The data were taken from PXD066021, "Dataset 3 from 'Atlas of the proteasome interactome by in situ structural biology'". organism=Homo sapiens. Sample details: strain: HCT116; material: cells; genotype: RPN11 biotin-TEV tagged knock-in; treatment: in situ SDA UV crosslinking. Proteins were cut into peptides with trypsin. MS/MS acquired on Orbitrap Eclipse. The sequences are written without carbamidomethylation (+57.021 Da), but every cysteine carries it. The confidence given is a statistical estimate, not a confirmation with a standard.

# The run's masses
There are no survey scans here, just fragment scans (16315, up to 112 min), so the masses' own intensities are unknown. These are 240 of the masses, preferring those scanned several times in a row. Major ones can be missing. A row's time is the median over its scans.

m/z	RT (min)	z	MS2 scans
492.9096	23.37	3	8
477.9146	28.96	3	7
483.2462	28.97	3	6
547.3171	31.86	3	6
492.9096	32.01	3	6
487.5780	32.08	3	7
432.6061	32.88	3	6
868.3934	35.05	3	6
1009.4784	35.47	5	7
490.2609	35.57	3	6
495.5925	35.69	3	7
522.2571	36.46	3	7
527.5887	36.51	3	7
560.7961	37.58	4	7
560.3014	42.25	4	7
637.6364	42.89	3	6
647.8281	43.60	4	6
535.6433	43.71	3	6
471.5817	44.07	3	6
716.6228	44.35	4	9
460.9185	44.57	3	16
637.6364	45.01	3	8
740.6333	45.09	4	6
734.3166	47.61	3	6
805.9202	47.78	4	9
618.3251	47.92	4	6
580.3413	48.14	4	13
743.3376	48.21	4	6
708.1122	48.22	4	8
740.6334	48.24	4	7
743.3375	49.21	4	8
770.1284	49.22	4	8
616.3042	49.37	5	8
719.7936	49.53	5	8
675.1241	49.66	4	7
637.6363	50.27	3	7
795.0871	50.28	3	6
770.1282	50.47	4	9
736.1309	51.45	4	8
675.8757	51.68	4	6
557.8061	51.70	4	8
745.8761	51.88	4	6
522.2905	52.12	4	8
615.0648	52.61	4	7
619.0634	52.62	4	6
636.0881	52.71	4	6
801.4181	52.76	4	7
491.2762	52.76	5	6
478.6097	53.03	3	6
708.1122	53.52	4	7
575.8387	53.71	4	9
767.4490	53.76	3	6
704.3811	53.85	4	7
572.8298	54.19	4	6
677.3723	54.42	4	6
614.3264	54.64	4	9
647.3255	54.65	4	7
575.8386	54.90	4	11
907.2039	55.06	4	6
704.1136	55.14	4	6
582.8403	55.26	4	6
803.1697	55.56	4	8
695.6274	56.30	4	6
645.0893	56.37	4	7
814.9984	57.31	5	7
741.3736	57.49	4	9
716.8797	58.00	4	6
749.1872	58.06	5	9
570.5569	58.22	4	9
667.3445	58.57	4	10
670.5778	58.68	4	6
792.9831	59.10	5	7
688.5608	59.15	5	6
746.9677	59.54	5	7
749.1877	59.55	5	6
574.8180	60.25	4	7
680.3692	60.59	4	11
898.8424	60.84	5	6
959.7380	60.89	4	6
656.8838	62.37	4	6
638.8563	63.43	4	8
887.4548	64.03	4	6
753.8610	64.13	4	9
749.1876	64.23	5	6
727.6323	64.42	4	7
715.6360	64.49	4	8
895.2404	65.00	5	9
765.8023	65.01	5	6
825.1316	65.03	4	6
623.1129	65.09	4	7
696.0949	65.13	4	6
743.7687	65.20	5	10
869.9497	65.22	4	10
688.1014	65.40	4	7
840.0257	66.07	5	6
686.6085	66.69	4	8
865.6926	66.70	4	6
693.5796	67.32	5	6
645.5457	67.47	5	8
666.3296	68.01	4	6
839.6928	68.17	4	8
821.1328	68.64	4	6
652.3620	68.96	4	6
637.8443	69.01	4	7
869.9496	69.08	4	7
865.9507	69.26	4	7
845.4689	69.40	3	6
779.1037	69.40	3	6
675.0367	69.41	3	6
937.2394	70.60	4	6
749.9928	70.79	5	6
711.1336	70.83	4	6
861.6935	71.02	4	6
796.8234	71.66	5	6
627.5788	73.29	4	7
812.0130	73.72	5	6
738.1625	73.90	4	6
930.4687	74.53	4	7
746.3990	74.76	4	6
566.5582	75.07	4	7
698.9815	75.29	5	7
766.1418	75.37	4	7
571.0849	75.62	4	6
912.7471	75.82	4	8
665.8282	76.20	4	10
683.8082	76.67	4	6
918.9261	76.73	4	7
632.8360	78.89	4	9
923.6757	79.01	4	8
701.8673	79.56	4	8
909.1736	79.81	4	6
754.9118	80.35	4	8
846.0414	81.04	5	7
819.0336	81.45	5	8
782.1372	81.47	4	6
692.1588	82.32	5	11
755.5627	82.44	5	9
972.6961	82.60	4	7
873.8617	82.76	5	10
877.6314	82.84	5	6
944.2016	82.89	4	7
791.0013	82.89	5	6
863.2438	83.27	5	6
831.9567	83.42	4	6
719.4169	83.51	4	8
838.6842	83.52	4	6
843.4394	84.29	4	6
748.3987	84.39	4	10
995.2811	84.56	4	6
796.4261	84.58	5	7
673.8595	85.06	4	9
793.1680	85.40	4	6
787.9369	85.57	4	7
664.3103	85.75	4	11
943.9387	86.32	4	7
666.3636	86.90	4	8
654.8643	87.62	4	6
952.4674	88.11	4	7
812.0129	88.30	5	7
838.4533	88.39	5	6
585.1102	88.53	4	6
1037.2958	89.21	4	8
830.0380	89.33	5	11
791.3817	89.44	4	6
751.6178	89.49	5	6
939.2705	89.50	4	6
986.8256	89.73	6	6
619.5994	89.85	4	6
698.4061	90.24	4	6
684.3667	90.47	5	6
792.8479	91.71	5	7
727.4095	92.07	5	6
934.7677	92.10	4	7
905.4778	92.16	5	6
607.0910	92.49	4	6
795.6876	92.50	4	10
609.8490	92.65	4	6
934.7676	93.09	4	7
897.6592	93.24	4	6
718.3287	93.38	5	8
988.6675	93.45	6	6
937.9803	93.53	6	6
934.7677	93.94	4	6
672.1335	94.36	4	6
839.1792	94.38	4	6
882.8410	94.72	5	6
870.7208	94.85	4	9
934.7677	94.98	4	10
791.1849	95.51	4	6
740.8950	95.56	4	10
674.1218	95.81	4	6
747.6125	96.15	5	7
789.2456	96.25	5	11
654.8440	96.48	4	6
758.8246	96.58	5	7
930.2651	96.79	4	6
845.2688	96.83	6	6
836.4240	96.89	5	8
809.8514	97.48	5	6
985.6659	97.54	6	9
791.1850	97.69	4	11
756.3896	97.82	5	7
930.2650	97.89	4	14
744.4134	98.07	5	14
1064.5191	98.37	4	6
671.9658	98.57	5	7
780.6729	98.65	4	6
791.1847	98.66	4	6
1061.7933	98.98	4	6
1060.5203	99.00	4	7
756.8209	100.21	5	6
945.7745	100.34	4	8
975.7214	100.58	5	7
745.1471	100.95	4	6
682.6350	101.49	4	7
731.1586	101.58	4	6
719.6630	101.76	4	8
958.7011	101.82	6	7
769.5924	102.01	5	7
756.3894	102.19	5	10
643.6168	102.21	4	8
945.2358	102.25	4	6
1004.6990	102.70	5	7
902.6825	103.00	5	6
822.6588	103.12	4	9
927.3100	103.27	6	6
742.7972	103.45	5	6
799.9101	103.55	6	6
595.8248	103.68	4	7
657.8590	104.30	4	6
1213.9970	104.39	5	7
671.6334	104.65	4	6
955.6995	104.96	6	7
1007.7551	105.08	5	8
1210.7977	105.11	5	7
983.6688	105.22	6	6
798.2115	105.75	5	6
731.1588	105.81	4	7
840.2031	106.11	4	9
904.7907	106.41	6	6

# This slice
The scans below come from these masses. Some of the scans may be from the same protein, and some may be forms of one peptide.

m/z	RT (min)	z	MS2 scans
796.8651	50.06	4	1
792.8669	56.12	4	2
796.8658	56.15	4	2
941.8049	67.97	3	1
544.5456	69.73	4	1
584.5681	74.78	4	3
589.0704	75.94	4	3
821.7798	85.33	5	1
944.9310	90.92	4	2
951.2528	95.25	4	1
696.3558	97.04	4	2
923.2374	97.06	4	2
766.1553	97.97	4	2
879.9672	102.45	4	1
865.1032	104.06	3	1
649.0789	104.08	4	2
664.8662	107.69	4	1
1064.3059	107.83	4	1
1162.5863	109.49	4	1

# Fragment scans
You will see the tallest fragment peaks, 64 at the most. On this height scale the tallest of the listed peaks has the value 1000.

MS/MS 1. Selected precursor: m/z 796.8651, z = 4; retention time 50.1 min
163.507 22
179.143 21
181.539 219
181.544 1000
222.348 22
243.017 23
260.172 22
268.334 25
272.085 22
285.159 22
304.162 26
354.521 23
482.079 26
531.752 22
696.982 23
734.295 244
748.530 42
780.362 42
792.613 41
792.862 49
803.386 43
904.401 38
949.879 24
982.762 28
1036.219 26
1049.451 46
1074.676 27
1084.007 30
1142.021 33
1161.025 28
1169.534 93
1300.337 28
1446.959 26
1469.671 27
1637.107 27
Sequences that fit: {"LKPLMDVDEEIQNHVM[+15.9949]EENGIGEEDER": "30%", "LKPLM[+15.9949]DVDEEIQNHVMEENGIGEEDER": "30%", "other": "40%"}
Source protein: Proteasome activator complex subunit 4 (PSME4, Q14997), if the peptide is right
Labelled peaks under the best match: 304.162 = y2, 734.295 = y6, 904.401 = y8, 1084.007 = b18++, 1169.534 = b20++, 1161.025 = b20-NH3++, 792.613 = p-NH3++++, 792.862 = p-NH3++++ 13C

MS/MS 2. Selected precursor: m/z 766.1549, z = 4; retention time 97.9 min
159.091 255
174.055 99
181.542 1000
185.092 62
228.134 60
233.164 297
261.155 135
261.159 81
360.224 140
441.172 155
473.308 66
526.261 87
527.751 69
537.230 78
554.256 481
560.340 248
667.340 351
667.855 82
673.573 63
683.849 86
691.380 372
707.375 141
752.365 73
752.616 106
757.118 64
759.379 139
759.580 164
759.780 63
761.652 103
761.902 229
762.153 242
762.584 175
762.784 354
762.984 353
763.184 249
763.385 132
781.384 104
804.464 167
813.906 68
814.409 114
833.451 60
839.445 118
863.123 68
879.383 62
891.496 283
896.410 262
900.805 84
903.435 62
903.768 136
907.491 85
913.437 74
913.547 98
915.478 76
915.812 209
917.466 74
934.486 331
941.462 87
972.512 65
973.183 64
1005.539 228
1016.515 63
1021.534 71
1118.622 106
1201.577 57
Sequences that fit: {"FLTNAYDIGHAVIWITAMMGGPSKLVQK": "60%", "other": "40%"}
Source protein: Proteasome activator complex subunit 4 (PSME4, Q14997), if the peptide is right
Labelled peaks: 913.547 = y9, 900.805 = y25+++, 934.486 = y26+++, 261.159 = b2, 972.512 = b27+++, 233.164 = a2, 761.652 = p-H2O++++, 761.902 = p-NH3++++, 159.091 = imm(W), 762.153 = p-NH3++++ 13C

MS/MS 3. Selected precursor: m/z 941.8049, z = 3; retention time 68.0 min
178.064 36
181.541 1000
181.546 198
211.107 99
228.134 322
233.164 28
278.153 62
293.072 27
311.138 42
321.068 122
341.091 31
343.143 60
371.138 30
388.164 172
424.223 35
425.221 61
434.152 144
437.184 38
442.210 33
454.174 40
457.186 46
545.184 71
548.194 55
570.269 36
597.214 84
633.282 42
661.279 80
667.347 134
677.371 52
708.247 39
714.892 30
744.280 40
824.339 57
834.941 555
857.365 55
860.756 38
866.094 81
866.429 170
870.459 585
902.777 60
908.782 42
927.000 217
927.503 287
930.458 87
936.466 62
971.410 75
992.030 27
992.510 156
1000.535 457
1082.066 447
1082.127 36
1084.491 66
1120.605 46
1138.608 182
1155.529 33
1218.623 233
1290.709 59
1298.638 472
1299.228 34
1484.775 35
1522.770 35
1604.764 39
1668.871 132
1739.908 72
Sequences that fit: {"VQCCLYFIAPSGHGLKPLDIEFMK": "99%"}
Source protein: Septin-7 (SEPTIN7, Q16181)
Labelled peaks: 278.153 = y2, 425.221 = y3, 667.347 = y5, 992.510 = y8, 1120.605 = y9, 1290.709 = y11, 1668.871 = y15, 834.941 = y15++, 1739.908 = y16, 870.459 = y16++, 927.000 = y17++, 1000.535 = y18++, 1082.066 = y19++, 1138.608 = y20++, 1218.623 = y21++, 1298.638 = y22++, 866.094 = y22+++, 908.782 = y23+++, 228.134 = b2, 388.164 = b3, 548.194 = b4, 661.279 = b5, 824.339 = b6, 971.410 = b7, 1084.491 = b8, 1155.529 = b9, 992.030 = y18-NH3++, 211.107 = b2-NH3, 371.138 = b3-NH3, 633.282 = a5, 293.072 = int(CC-CO), 311.138 = int(YF), 321.068 = int(CC), 424.223 = int(LYF), 434.152 = int(CCL), 437.184 = int(CLY), 597.214 = int(CCLY), 866.429 = y22+++ 13C, 927.503 = y17++ 13C

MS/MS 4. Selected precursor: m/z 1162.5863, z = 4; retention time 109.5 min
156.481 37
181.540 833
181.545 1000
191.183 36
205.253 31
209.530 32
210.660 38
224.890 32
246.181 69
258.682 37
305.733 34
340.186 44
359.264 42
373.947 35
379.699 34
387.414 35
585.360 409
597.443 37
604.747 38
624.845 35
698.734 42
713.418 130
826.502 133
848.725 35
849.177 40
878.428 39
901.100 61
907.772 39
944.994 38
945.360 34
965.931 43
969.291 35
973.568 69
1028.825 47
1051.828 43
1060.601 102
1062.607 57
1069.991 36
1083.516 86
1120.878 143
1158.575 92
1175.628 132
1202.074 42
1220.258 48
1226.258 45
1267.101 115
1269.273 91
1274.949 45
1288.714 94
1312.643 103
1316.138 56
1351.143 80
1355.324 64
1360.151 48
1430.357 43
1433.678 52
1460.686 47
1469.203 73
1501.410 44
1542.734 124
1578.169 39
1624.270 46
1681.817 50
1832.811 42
Sequences that fit: {"DWGKPGDLWNLGIQWHVPSSEEVSFAFYLLDSFLQPELVK": "90%"}
Source protein: Proteasome activator complex subunit 4 (PSME4, Q14997)
Labelled peaks: 246.181 = y2, 359.264 = y3, 585.360 = y5, 713.418 = y6, 826.502 = y7, 973.568 = y8, 1060.601 = y9, 1175.628 = y10, 1288.714 = y11, 1202.074 = b21++, 1316.138 = b23++, 1430.357 = b37+++, 1351.143 = b24-NH3++, 340.186 = int(PEL)

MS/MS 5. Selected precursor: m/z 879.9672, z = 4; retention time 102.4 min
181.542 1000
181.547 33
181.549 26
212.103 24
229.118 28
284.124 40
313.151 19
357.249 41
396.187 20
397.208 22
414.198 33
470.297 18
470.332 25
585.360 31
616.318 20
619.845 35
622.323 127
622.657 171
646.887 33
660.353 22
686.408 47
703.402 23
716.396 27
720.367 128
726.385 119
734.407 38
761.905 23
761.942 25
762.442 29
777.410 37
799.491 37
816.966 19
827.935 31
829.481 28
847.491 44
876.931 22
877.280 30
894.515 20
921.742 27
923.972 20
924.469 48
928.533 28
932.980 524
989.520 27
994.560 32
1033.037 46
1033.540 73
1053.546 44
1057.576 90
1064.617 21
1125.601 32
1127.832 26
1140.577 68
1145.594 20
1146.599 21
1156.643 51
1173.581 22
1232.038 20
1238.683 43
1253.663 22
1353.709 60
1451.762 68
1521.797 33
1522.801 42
Sequences that fit: {"IGSVLTYIFMIDVSLPNTTPTISPHVPEFTAR": "90%"}
Source protein: Proteasome activator complex subunit 4 (PSME4, Q14997)
Labelled peaks: 720.367 = y6, 1053.546 = y9, 1140.577 = y10, 1253.663 = y11, 1451.762 = y13, 726.385 = y13++, 932.980 = y17++, 622.323 = y17+++, 989.520 = y18++, 1033.037 = y19++, 470.297 = b5, 734.407 = b7, 847.491 = b8, 994.560 = b9, 1125.601 = b10, 1238.683 = b11, 1353.709 = b12, 923.972 = y17-H2O++, 924.469 = y17-NH3++, 716.396 = b7-H2O, 829.481 = b8-H2O, 1521.797 = b14-H2O, 313.151 = int(PNT), 414.198 = int(PNTT), 622.657 = y17+++ 13C, 1033.540 = y19++ 13C, 1522.801 = b14-H2O 13C

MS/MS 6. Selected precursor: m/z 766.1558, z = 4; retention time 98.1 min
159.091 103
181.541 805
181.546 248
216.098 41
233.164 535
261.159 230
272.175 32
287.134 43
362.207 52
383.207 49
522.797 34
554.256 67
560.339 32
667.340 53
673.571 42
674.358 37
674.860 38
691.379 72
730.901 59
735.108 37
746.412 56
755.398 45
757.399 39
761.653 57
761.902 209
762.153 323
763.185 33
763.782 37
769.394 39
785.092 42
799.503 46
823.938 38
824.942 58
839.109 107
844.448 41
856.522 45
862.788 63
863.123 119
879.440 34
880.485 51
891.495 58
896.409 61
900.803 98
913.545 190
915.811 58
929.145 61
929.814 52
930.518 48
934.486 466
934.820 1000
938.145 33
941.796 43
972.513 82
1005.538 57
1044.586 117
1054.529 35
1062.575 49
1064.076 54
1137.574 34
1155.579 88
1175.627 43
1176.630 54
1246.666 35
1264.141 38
Sequences that fit: {"FLTNAYDIGHAVIWITAMMGGPSKLVQK": "99%"}
Source protein: Proteasome activator complex subunit 4 (PSME4, Q14997)
Labelled peaks: 799.503 = y7, 856.522 = y8, 913.545 = y9, 1044.586 = y10, 522.797 = y10++, 1175.627 = y11, 1246.666 = y12, 674.358 = y13++, 730.901 = y14++, 823.938 = y15++, 880.485 = y16++, 1062.575 = y20++, 746.412 = y21+++, 1176.630 = y22++, 839.109 = y23+++, 862.788 = y24+++, 900.803 = y25+++, 934.486 = y26+++, 261.159 = b2, 362.207 = b3, 929.814 = b26+++, 233.164 = a2, 761.653 = p-H2O++++, 761.902 = p-NH3++++, 216.098 = int(TN), 287.134 = int(TNA), 159.091 = imm(W), 674.860 = y13++ 13C, 762.153 = p-NH3++++ 13C, 863.123 = y24+++ 13C, 934.820 = y26+++ 13C

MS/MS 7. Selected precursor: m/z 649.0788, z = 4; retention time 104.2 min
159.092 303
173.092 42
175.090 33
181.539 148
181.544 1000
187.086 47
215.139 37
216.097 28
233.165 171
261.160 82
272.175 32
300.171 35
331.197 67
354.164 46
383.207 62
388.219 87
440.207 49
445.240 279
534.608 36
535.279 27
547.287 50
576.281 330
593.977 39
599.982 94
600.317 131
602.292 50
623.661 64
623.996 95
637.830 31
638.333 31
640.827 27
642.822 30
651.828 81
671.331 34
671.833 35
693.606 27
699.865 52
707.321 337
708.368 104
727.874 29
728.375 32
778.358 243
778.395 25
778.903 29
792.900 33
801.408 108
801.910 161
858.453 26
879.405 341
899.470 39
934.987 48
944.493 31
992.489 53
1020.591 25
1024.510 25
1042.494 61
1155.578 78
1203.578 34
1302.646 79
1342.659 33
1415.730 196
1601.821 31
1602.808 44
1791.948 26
Against scan 6, this peptide measures about 468.31 Da lighter. Recurring here: scan 6's b2. Shifted by that mass: scan 6's y7 to 331.197 (y3 here), y8 to 388.219 (y4 here), y9 to 445.240 (y5 here), y10 to 576.281 (y6 here), y11 to 707.321 (y7 here).
Sequences that fit: {"FLTNAYDIGHAVIWITAMMGGPSK": "99%"}
Source protein: Proteasome activator complex subunit 4 (PSME4, Q14997)
Labelled peaks: 331.197 = y3, 388.219 = y4, 445.240 = y5, 576.281 = y6, 707.321 = y7, 354.164 = y7++, 778.358 = y8, 879.405 = y9, 440.207 = y9++, 992.489 = y10, 261.160 = b2, 547.287 = b5, 1203.578 = b11, 602.292 = b11++, 1302.646 = b12, 651.828 = b12++, 1415.730 = b13, 708.368 = b13++, 1601.821 = b14, 801.408 = b14++, 642.822 = b12-H2O++, 792.900 = b14-NH3++, 899.470 = b16-H2O++, 934.987 = b17-H2O++, 233.165 = a2, 173.092 = int(TA), 215.139 = int(LT), 216.097 = int(TN), 272.175 = int(IW-CO), 300.171 = int(IW), 159.092 = imm(W), 801.910 = b14++ 13C

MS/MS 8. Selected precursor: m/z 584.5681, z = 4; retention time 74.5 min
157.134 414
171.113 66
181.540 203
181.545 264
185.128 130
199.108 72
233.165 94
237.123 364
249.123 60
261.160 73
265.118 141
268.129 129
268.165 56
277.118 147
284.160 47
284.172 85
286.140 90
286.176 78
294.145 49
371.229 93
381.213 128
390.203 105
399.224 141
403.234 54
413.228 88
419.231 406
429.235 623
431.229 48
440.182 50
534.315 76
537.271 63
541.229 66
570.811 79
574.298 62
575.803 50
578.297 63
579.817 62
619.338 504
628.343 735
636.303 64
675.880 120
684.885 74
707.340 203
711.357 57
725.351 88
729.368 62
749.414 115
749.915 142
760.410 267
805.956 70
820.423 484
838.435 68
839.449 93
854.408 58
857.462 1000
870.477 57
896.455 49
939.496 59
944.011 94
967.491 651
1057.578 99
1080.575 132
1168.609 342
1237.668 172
Sequences that fit: unknown

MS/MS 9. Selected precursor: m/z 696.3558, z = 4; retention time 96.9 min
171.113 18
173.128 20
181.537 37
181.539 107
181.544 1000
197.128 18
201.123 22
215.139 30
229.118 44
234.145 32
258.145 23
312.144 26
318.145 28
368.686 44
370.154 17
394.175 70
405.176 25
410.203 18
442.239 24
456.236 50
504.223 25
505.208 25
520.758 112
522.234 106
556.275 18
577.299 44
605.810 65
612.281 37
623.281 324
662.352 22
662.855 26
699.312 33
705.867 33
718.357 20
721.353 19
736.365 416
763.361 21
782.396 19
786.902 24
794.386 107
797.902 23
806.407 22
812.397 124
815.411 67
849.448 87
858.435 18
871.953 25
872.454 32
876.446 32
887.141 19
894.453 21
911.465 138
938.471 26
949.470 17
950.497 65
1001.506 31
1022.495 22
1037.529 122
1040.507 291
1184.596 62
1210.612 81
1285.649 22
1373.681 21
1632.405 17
Sequences that fit: {"MTHLESLVELGLSSTFSTILTQCSK": "99%"}
Source protein: Proteasome activator complex subunit 4 (PSME4, Q14997)
Labelled peaks: 234.145 = y2, 394.175 = y3, 522.234 = y4, 623.281 = y5, 312.144 = y5++, 736.365 = y6, 368.686 = y6++, 849.448 = y7, 950.497 = y8, 1037.529 = y9, 1184.596 = y10, 1285.649 = y11, 786.902 = y14++, 815.411 = y15++, 871.953 = y16++, 370.154 = b3, 612.281 = b5, 699.312 = b6, 812.397 = b7, 911.465 = b8, 456.236 = b8++, 1040.507 = b9, 520.758 = b9++, 577.299 = b10++, 1210.612 = b11, 605.810 = b11++, 662.352 = b12++, 705.867 = b13++, 504.223 = y4-H2O, 505.208 = y4-NH3, 718.357 = y6-H2O, 721.353 = y13-H2O++, 806.407 = y15-H2O++, 794.386 = b7-H2O, 1022.495 = b9-H2O, 171.113 = int(LG), 173.128 = int(SL-CO), 197.128 = int(TI-H2O), 201.123 = int(SL), 215.139 = int(TI), 229.118 = int(VE), 258.145 = int(GLS), 662.855 = b12++ 13C, 872.454 = y16++ 13C

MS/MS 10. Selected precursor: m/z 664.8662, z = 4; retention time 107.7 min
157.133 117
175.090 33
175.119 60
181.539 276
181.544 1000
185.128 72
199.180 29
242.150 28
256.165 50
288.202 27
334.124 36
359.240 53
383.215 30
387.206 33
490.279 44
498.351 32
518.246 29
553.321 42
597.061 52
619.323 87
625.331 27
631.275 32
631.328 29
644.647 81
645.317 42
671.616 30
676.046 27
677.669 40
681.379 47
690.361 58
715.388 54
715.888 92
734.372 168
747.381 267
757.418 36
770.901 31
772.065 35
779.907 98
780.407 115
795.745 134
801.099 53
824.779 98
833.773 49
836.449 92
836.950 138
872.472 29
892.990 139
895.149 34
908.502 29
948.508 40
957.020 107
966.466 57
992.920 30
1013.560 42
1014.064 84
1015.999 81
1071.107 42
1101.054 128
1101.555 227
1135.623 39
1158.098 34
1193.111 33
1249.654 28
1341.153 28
Sequences that fit: {"LAAMMLLQLLEGVDHLVQQGIAHR": "99%"}
Source protein: Serine/threonine-protein kinase PINK1, mitochondrial (PINK1, Q9BXM7)
Labelled peaks: 175.119 = y1, 383.215 = y3, 553.321 = y5, 681.379 = y6, 908.502 = y8, 715.388 = y13++, 779.907 = y14++, 836.449 = y15++, 892.990 = y16++, 957.020 = y17++, 1013.560 = y18++, 676.046 = y18+++, 1135.623 = y20++, 757.418 = y20+++, 801.099 = y21+++, 824.779 = y22+++, 185.128 = b2, 256.165 = b3, 387.206 = b4, 518.246 = b5, 631.328 = b6, 872.472 = b8, 770.901 = y14-H2O++, 948.508 = y17-NH3++, 157.133 = a2, 242.150 = int(GIA), 334.124 = int(AMM), 715.888 = y13++ 13C, 780.407 = y14++ 13C, 836.950 = y15++ 13C, 1014.064 = y18++ 13C

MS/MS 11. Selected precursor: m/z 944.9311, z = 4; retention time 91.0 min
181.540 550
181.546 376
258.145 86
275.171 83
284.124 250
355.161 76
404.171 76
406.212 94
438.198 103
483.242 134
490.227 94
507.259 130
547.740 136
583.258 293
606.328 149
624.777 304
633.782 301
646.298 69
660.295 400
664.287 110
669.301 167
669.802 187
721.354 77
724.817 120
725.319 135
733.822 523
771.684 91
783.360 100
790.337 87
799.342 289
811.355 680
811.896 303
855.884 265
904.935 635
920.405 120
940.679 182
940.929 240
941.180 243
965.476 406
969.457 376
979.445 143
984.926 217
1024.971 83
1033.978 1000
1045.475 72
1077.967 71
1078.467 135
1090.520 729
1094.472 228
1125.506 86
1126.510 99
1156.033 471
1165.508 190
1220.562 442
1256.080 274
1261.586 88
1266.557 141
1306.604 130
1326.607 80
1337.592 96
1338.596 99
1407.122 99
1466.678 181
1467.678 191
Sequences that fit: {"SCRPYFPADATAEMLEEWRPLMCPFDVTMQK": "99%"}
Source protein: Proteasome activator complex subunit 4 (PSME4, Q14997)
Labelled peaks: 275.171 = y2, 406.212 = y3, 507.259 = y4, 606.328 = y5, 721.354 = y6, 965.476 = y8, 483.242 = y8++, 1125.506 = y9, 1466.678 = y12, 811.896 = y13++, 904.935 = y14++, 969.457 = y15++, 1033.978 = y16++, 1090.520 = y17++, 1220.562 = y19++, 1256.080 = y20++, 1306.604 = y21++, 404.171 = b3, 664.287 = b5, 811.355 = b6, 979.445 = b8, 490.227 = b8++, 1094.472 = b9, 547.740 = b9++, 1165.508 = b10, 583.258 = b10++, 1266.557 = b11, 633.782 = b11++, 1337.592 = b12, 669.301 = b12++, 733.822 = b13++, 799.342 = b14++, 855.884 = b15++, 920.405 = b16++, 984.926 = b17++, 1077.967 = b18++, 1326.607 = b22++, 258.145 = y2-NH3, 1024.971 = y16-H2O++, 624.777 = b11-H2O++, 660.295 = b12-H2O++, 724.817 = b13-H2O++, 790.337 = b14-H2O++, 783.360 = a6, 940.679 = p-NH3++++, 284.124 = int(PAD), 355.161 = int(PADA), 669.802 = b12++ 13C, 725.319 = b13-H2O++ 13C, 940.929 = p-NH3++++ 13C, 941.180 = p-NH3++++ 13C2, 1078.467 = b18++ 13C, 1126.510 = y9 13C, 1338.596 = b12 13C, 1467.678 = y12 13C

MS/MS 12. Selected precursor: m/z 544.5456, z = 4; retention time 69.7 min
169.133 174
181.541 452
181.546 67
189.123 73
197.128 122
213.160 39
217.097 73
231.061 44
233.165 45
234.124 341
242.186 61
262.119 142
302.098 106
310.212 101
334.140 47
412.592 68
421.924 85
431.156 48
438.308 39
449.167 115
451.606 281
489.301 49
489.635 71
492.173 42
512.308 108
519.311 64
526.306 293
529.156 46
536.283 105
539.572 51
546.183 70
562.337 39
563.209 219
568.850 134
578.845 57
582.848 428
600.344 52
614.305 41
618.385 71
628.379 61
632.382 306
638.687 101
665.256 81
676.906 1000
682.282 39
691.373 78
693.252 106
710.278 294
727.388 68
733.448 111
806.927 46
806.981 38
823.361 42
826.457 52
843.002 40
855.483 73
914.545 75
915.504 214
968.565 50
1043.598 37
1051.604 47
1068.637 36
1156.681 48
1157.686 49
Sequences that fit: {"NFDDAFLPVLKPHLEHLVA": "99%"}
Source protein: Proteasome activator complex subunit 4 (PSME4, Q14997)
Labelled peaks: 189.123 = y2, 915.504 = y8, 1043.598 = y9, 1156.681 = y10, 578.845 = y10++, 628.379 = y11++, 676.906 = y12++, 451.606 = y12+++, 733.448 = y13++, 489.301 = y13+++, 806.981 = y14++, 600.344 = y16+++, 638.687 = y17+++, 262.119 = b2, 492.173 = b4, 563.209 = b5, 710.278 = b6, 823.361 = b7, 546.183 = b5-NH3, 693.252 = b6-NH3, 234.124 = a2, 682.282 = a6, 169.133 = int(PV-CO), 197.128 = int(PV), 213.160 = int(VL), 231.061 = int(DD), 242.186 = int(LK), 302.098 = int(DDA), 310.212 = int(LPV), 334.140 = int(DAF), 438.308 = int(PVLK), 449.167 = int(FDDA), 614.305 = int(PHLEH), 727.388 = int(PHLEHL), 489.635 = y13+++ 13C, 1157.686 = y10 13C

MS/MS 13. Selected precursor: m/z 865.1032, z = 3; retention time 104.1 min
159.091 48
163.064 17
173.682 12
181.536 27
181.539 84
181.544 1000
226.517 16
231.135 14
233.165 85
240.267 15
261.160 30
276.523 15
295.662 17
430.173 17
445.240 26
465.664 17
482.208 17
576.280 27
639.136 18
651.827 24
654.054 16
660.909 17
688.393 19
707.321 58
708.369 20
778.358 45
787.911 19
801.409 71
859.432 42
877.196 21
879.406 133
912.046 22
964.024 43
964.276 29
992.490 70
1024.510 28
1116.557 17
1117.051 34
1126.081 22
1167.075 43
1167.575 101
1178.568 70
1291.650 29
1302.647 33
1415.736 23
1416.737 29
Same neutral mass as scan 7, in a different charge state and at about the same time. Shared peaks include scan 7's b13++, b14++, y5, y6, y7, y8, y9 and y10.
Sequences that fit: {"FLTNAYDIGHAVIWITAMMGGPSK": "90%"}
Source protein: Proteasome activator complex subunit 4 (PSME4, Q14997)
Labelled peaks: 445.240 = y5, 576.280 = y6, 707.321 = y7, 778.358 = y8, 879.406 = y9, 992.490 = y10, 1178.568 = y11, 1291.650 = y12, 1116.557 = y21++, 1167.075 = y22++, 261.160 = b2, 1302.647 = b12, 651.827 = b12++, 1415.736 = b13, 708.369 = b13++, 801.409 = b14++, 233.165 = a2, 859.432 = p-NH3+++, 159.091 = imm(W), 1117.051 = y21++ 13C, 1167.575 = y22++ 13C, 1416.737 = b13 13C

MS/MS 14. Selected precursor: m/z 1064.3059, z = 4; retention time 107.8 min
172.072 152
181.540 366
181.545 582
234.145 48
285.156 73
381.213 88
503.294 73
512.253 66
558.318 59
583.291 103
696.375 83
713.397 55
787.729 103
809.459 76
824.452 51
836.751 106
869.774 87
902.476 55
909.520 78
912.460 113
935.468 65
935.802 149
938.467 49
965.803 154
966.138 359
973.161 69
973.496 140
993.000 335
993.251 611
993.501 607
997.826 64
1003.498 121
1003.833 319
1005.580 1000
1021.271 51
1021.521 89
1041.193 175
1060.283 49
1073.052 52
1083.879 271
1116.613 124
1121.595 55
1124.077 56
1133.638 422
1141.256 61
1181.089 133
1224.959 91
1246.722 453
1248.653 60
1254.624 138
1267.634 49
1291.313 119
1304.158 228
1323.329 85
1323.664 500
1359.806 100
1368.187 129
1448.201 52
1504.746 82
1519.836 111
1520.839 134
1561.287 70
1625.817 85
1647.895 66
Sequences that fit: {"KPSWLTPVPDSHKLTDQDVTDFVQCIIQPVLLAMFSK": "99%"}
Source protein: Proteasome activator complex subunit 4 (PSME4, Q14997)
Labelled peaks: 234.145 = y2, 381.213 = y3, 512.253 = y4, 583.291 = y5, 696.375 = y6, 809.459 = y7, 1005.580 = y9, 503.294 = y9++, 1133.638 = y10, 1246.722 = y11, 1359.806 = y12, 1519.836 = y13, 1647.895 = y14, 824.452 = y14++, 713.397 = b6, 909.520 = b8, 1121.595 = b10, 1073.052 = b19++, 1181.089 = b21++, 787.729 = b21+++, 1254.624 = b22++, 836.751 = b22+++, 1304.158 = b23++, 869.774 = b23+++, 1368.187 = b24++, 912.460 = b24+++, 1448.201 = b25++, 965.803 = b25+++, 1504.746 = b26++, 1003.498 = b26+++, 1561.287 = b27++, 1041.193 = b27+++, 1083.879 = b28+++, 1116.613 = y10-NH3, 558.318 = y10-H2O++, 966.138 = b25+++ 13C, 1003.833 = b26+++ 13C, 1520.839 = y13 13C

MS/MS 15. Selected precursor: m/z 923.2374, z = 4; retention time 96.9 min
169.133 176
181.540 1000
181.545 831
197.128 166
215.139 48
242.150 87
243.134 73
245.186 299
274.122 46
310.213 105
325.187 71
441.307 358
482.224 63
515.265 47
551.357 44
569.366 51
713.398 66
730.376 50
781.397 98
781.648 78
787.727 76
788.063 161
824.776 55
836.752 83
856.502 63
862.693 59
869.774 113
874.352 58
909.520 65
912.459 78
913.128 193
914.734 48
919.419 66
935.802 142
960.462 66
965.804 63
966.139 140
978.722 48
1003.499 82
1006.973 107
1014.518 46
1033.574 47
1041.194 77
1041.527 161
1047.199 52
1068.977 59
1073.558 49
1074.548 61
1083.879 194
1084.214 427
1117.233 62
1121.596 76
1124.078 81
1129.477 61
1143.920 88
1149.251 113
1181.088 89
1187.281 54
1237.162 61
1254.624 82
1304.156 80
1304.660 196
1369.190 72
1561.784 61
Compared with scan 14, the neutral mass is about 564.27 Da lighter. The peaks in common include scan 14's b22+++, b23++, b23+++, b24+++, b25+++, b26+++, b27+++ and b28+++. Shifted by that mass: scan 14's y7 to 245.186 (y2 here), y9 to 441.307 (y4 here), y10 to 569.366 (y5 here).
Sequences that fit: {"KPSWLTPVPDSHKLTDQDVTDFVQCIIQPVLL": "90%"}
Source protein: Proteasome activator complex subunit 4 (PSME4, Q14997)
Labelled peaks: 245.186 = y2, 441.307 = y4, 569.366 = y5, 713.398 = b6, 909.520 = b8, 1121.596 = b10, 1181.088 = b21++, 787.727 = b21+++, 1254.624 = b22++, 836.752 = b22+++, 1304.156 = b23++, 869.774 = b23+++, 912.459 = b24+++, 965.804 = b25+++, 1003.499 = b26+++, 1041.194 = b27+++, 1083.879 = b28+++, 1149.251 = b30+++, 1014.518 = b18-H2O++, 310.213 = int(PVL), 325.187 = int(QPV), 515.265 = int(QCII), 788.063 = b21+++ 13C, 966.139 = b25+++ 13C, 1041.527 = b27+++ 13C, 1084.214 = b28+++ 13C, 1304.660 = b23++ 13C

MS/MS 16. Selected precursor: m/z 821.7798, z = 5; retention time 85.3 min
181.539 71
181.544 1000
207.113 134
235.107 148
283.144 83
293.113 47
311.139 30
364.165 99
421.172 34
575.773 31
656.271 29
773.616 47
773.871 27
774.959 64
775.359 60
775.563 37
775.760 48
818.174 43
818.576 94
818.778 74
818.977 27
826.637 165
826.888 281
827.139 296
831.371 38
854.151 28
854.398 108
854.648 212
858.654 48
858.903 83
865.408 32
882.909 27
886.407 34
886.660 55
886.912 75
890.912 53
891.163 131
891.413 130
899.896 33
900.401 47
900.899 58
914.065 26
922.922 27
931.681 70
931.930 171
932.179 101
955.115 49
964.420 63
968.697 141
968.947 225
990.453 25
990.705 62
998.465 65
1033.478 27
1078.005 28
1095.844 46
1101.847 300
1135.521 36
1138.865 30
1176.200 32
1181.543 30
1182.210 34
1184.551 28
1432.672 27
Sequences that fit: {"FSFYEQPDVEGHTSIVDLIEHSIRDSENGAFCYSR": "60%", "other": "40%"}
Source protein: Suppressor of cytokine signaling 6 (SOCS6, O14544), if the peptide is right
Labelled peaks: 831.371 = y14++, 899.896 = y15++, 964.420 = y16++, 1184.551 = y20++, 955.115 = y25+++, 1101.847 = y29+++, 774.959 = y33^5, 235.107 = b2, 364.165 = b3-H2O, 656.271 = b5-H2O, 207.113 = a2, 818.174 = p-H2O^5, 900.401 = y15++ 13C, 900.899 = y15++ 13C2

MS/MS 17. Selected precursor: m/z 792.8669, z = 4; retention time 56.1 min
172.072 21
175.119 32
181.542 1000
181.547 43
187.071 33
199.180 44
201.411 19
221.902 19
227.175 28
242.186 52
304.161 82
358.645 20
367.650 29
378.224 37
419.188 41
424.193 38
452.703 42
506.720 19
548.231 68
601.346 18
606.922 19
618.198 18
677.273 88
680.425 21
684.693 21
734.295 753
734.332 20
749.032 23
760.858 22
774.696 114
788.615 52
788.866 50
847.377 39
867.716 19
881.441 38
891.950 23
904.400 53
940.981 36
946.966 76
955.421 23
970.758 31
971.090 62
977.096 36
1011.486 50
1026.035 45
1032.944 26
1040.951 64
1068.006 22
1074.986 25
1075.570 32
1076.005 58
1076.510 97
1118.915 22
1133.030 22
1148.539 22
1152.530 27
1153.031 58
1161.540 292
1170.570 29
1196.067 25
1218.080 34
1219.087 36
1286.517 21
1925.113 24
Sequences that fit: {"LKPLMDVDEEIQNHVMEENGIGEEDER": "99%"}
Source protein: Proteasome activator complex subunit 4 (PSME4, Q14997)
Labelled peaks: 175.119 = y1, 304.161 = y2, 419.188 = y3, 548.231 = y4, 677.273 = y5, 734.295 = y6, 367.650 = y6++, 847.377 = y7, 424.193 = y7++, 904.400 = y8, 452.703 = y8++, 242.186 = b2, 1170.570 = b10, 881.441 = b15++, 946.966 = b16++, 1011.486 = b17++, 1076.005 = b18++, 1133.030 = b19++, 1161.540 = b20++, 774.696 = b20+++, 1218.080 = b21++, 358.645 = y6-H2O++, 1152.530 = b20-H2O++, 1153.031 = b20-NH3++, 788.615 = p-NH3++++, 172.072 = int(NG), 187.071 = int(GE), 788.866 = p-NH3++++ 13C, 1076.510 = b18++ 13C

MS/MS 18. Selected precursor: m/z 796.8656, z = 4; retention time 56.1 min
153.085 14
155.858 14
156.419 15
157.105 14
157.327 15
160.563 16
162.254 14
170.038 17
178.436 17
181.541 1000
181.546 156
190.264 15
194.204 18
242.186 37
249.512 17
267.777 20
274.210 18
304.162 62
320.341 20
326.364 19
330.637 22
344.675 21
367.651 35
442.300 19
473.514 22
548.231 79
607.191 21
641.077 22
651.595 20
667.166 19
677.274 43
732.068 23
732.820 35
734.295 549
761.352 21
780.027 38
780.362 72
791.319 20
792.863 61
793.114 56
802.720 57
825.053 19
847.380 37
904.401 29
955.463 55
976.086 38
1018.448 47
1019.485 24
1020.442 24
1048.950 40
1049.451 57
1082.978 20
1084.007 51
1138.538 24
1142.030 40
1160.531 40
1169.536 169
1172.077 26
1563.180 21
Sequences that fit: {"LKPLM[+15.9949]DVDEEIQNHVMEENGIGEEDER": "45%", "LKPLMDVDEEIQNHVM[+15.9949]EENGIGEEDER": "45%"}
Source protein: Proteasome activator complex subunit 4 (PSME4, Q14997)
Labelled peaks under the best match: 304.162 = y2, 548.231 = y4, 677.274 = y5, 734.295 = y6, 367.651 = y6++, 847.380 = y7, 904.401 = y8, 1018.448 = y9, 242.186 = b2, 1019.485 = b17++, 1084.007 = b18++, 1169.536 = b20++, 780.027 = b20+++, 1160.531 = b20-H2O++, 780.362 = b20+++ 13C

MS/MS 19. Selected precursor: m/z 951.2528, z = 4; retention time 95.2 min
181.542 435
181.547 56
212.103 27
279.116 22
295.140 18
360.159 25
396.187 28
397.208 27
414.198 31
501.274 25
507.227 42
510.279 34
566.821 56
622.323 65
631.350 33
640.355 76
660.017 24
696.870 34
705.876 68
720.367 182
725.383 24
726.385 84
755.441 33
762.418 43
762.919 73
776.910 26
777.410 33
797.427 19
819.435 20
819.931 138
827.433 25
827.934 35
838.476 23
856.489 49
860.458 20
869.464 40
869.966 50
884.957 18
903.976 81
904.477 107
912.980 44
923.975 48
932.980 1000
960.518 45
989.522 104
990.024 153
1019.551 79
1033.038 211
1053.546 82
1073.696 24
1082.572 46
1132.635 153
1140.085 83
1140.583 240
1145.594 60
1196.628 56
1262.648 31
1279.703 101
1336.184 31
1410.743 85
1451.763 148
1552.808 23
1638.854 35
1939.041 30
Compared with scan 5, the neutral mass is about 285.14 Da heavier. Shared peaks include scan 5's y9, y10, y13, y13++, y17++, y17+++, y18++ and y19++. Moved by the same mass: that scan's b5 to 755.441 (b7 here), b7 to 1019.551 (b9 here), b8 to 1132.635 (b10 here), b9 to 1279.703 (b11 here), b10 to 1410.743 (b12 here).
Sequences that fit: {"ERIGSVLTYIFMIDVSLPNTTPTISPHVPEFTAR": "99%"}
Source protein: Proteasome activator complex subunit 4 (PSME4, Q14997)
Labelled peaks: 720.367 = y6, 819.435 = y7, 1053.546 = y9, 1140.583 = y10, 1451.763 = y13, 726.385 = y13++, 1552.808 = y14, 776.910 = y14++, 827.433 = y15++, 932.980 = y17++, 622.323 = y17+++, 989.522 = y18++, 660.017 = y18+++, 1033.038 = y19++, 1082.572 = y20++, 1140.085 = y21++, 1196.628 = y22++, 755.441 = b7, 856.489 = b8, 1019.551 = b9, 510.279 = b9++, 1132.635 = b10, 566.821 = b10++, 1279.703 = b11, 640.355 = b11++, 1410.743 = b12, 705.876 = b12++, 762.418 = b13++, 1638.854 = b14, 819.931 = b14++, 869.464 = b15++, 912.980 = b16++, 923.975 = y17-H2O++, 838.476 = b8-H2O, 501.274 = b9-H2O++, 631.350 = b11-H2O++, 696.870 = b12-H2O++, 860.458 = b15-H2O++, 903.976 = b16-H2O++, 960.518 = b17-H2O++, 212.103 = int(PN), 279.116 = int(FM), 360.159 = int(MID), 414.198 = int(PNTT), 507.227 = int(FMID), 762.919 = b13++ 13C, 777.410 = y14++ 13C, 827.934 = y15++ 13C, 869.966 = b15++ 13C, 904.477 = b16-H2O++ 13C, 990.024 = y18++ 13C

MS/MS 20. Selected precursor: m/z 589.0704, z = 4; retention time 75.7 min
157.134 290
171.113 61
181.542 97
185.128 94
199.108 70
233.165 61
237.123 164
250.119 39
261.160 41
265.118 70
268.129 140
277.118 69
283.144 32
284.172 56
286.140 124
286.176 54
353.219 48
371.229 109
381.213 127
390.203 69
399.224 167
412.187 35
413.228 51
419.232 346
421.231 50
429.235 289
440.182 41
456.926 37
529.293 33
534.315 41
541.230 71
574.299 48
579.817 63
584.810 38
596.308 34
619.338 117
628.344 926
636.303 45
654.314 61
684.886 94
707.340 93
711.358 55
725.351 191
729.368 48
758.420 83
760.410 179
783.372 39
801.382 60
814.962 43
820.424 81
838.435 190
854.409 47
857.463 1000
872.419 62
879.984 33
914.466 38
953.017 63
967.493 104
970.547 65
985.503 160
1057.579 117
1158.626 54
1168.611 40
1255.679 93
Sequences that fit: {"AITYFEIFLPTSLPPELHHK": "99%"}
Source protein: Proteasome activator complex subunit 4 (PSME4, Q14997)
Labelled peaks: 284.172 = y2, 421.231 = y3, 534.315 = y4, 760.410 = y6, 857.463 = y7, 429.235 = y7++, 970.547 = y8, 1057.579 = y9, 529.293 = y9++, 1158.626 = y10, 579.817 = y10++, 1255.679 = y11, 628.344 = y11++, 419.232 = y11+++, 684.886 = y12++, 456.926 = y12+++, 758.420 = y13++, 814.962 = y14++, 953.017 = y16++, 185.128 = b2, 286.176 = b3, 596.308 = b5, 725.351 = b6, 838.435 = b7, 985.503 = b8, 619.338 = y11-H2O++, 707.340 = b6-H2O, 820.424 = b7-H2O, 967.493 = b8-H2O, 157.134 = a2, 584.810 = p-NH3++++, 171.113 = int(PT-CO), 199.108 = int(PT), 233.165 = int(IF-CO), 237.123 = int(TY-CO), 261.160 = int(IF), 265.118 = int(TY), 268.129 = int(PTS-H2O), 277.118 = int(FE), 286.140 = int(PTS), 390.203 = int(FEI), 399.224 = int(LPTS), 412.187 = int(TYF), 440.182 = int(YFE), 541.230 = int(TYFE), 574.299 = int(PPELH), 711.358 = int(PPELHH)

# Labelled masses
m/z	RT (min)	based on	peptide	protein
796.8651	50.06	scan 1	LKPLMDVDEEIQNHVM[+15.9949]EENGIGEEDER (only a guess)	PSME4, if the peptide is right
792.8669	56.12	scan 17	LKPLMDVDEEIQNHVMEENGIGEEDER	PSME4
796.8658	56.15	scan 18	LKPLM[+15.9949]DVDEEIQNHVMEENGIGEEDER (site uncertain)	PSME4
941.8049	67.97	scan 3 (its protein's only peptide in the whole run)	VQCCLYFIAPSGHGLKPLDIEFMK	SEPTIN7 (rests on one peptide)
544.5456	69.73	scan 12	NFDDAFLPVLKPHLEHLVA	PSME4
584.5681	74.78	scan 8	unlabelled	-
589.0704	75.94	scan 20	AITYFEIFLPTSLPPELHHK	PSME4
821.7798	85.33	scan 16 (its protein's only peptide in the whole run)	FSFYEQPDVEGHTSIVDLIEHSIRDSENGAFCYSR (uncertain)	SOCS6, if the peptide is right (rests on one peptide)
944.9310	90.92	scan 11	SCRPYFPADATAEMLEEWRPLMCPFDVTMQK	PSME4
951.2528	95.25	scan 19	ERIGSVLTYIFMIDVSLPNTTPTISPHVPEFTAR	PSME4
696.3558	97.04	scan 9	MTHLESLVELGLSSTFSTILTQCSK	PSME4
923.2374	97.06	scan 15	KPSWLTPVPDSHKLTDQDVTDFVQCIIQPVLL	PSME4
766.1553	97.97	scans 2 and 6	FLTNAYDIGHAVIWITAMMGGPSKLVQK	PSME4
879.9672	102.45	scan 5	IGSVLTYIFMIDVSLPNTTPTISPHVPEFTAR	PSME4
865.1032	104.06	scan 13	FLTNAYDIGHAVIWITAMMGGPSK	PSME4
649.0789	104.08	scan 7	FLTNAYDIGHAVIWITAMMGGPSK	PSME4
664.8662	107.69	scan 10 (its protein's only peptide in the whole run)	LAAMMLLQLLEGVDHLVQQGIAHR	PINK1 (rests on one peptide)
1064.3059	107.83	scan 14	KPSWLTPVPDSHKLTDQDVTDFVQCIIQPVLLAMFSK	PSME4
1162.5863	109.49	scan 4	DWGKPGDLWNLGIQWHVPSSEEVSFAFYLLDSFLQPELVK	PSME4

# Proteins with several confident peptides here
- Scans 4, 5, 6, 7, 9, 11, 12, 13, 14, 15, 17, 18, 19 and 20: 12 peptides of Proteasome activator complex subunit 4 (PSME4, Q14997). These scans cover residues 179-229, 301-328, 375-411, 575-599, 755-794, 1351-1369, 1503-1536 and 1541-1567 of its 1843 residues. Scans 1 and 2 may belong here too.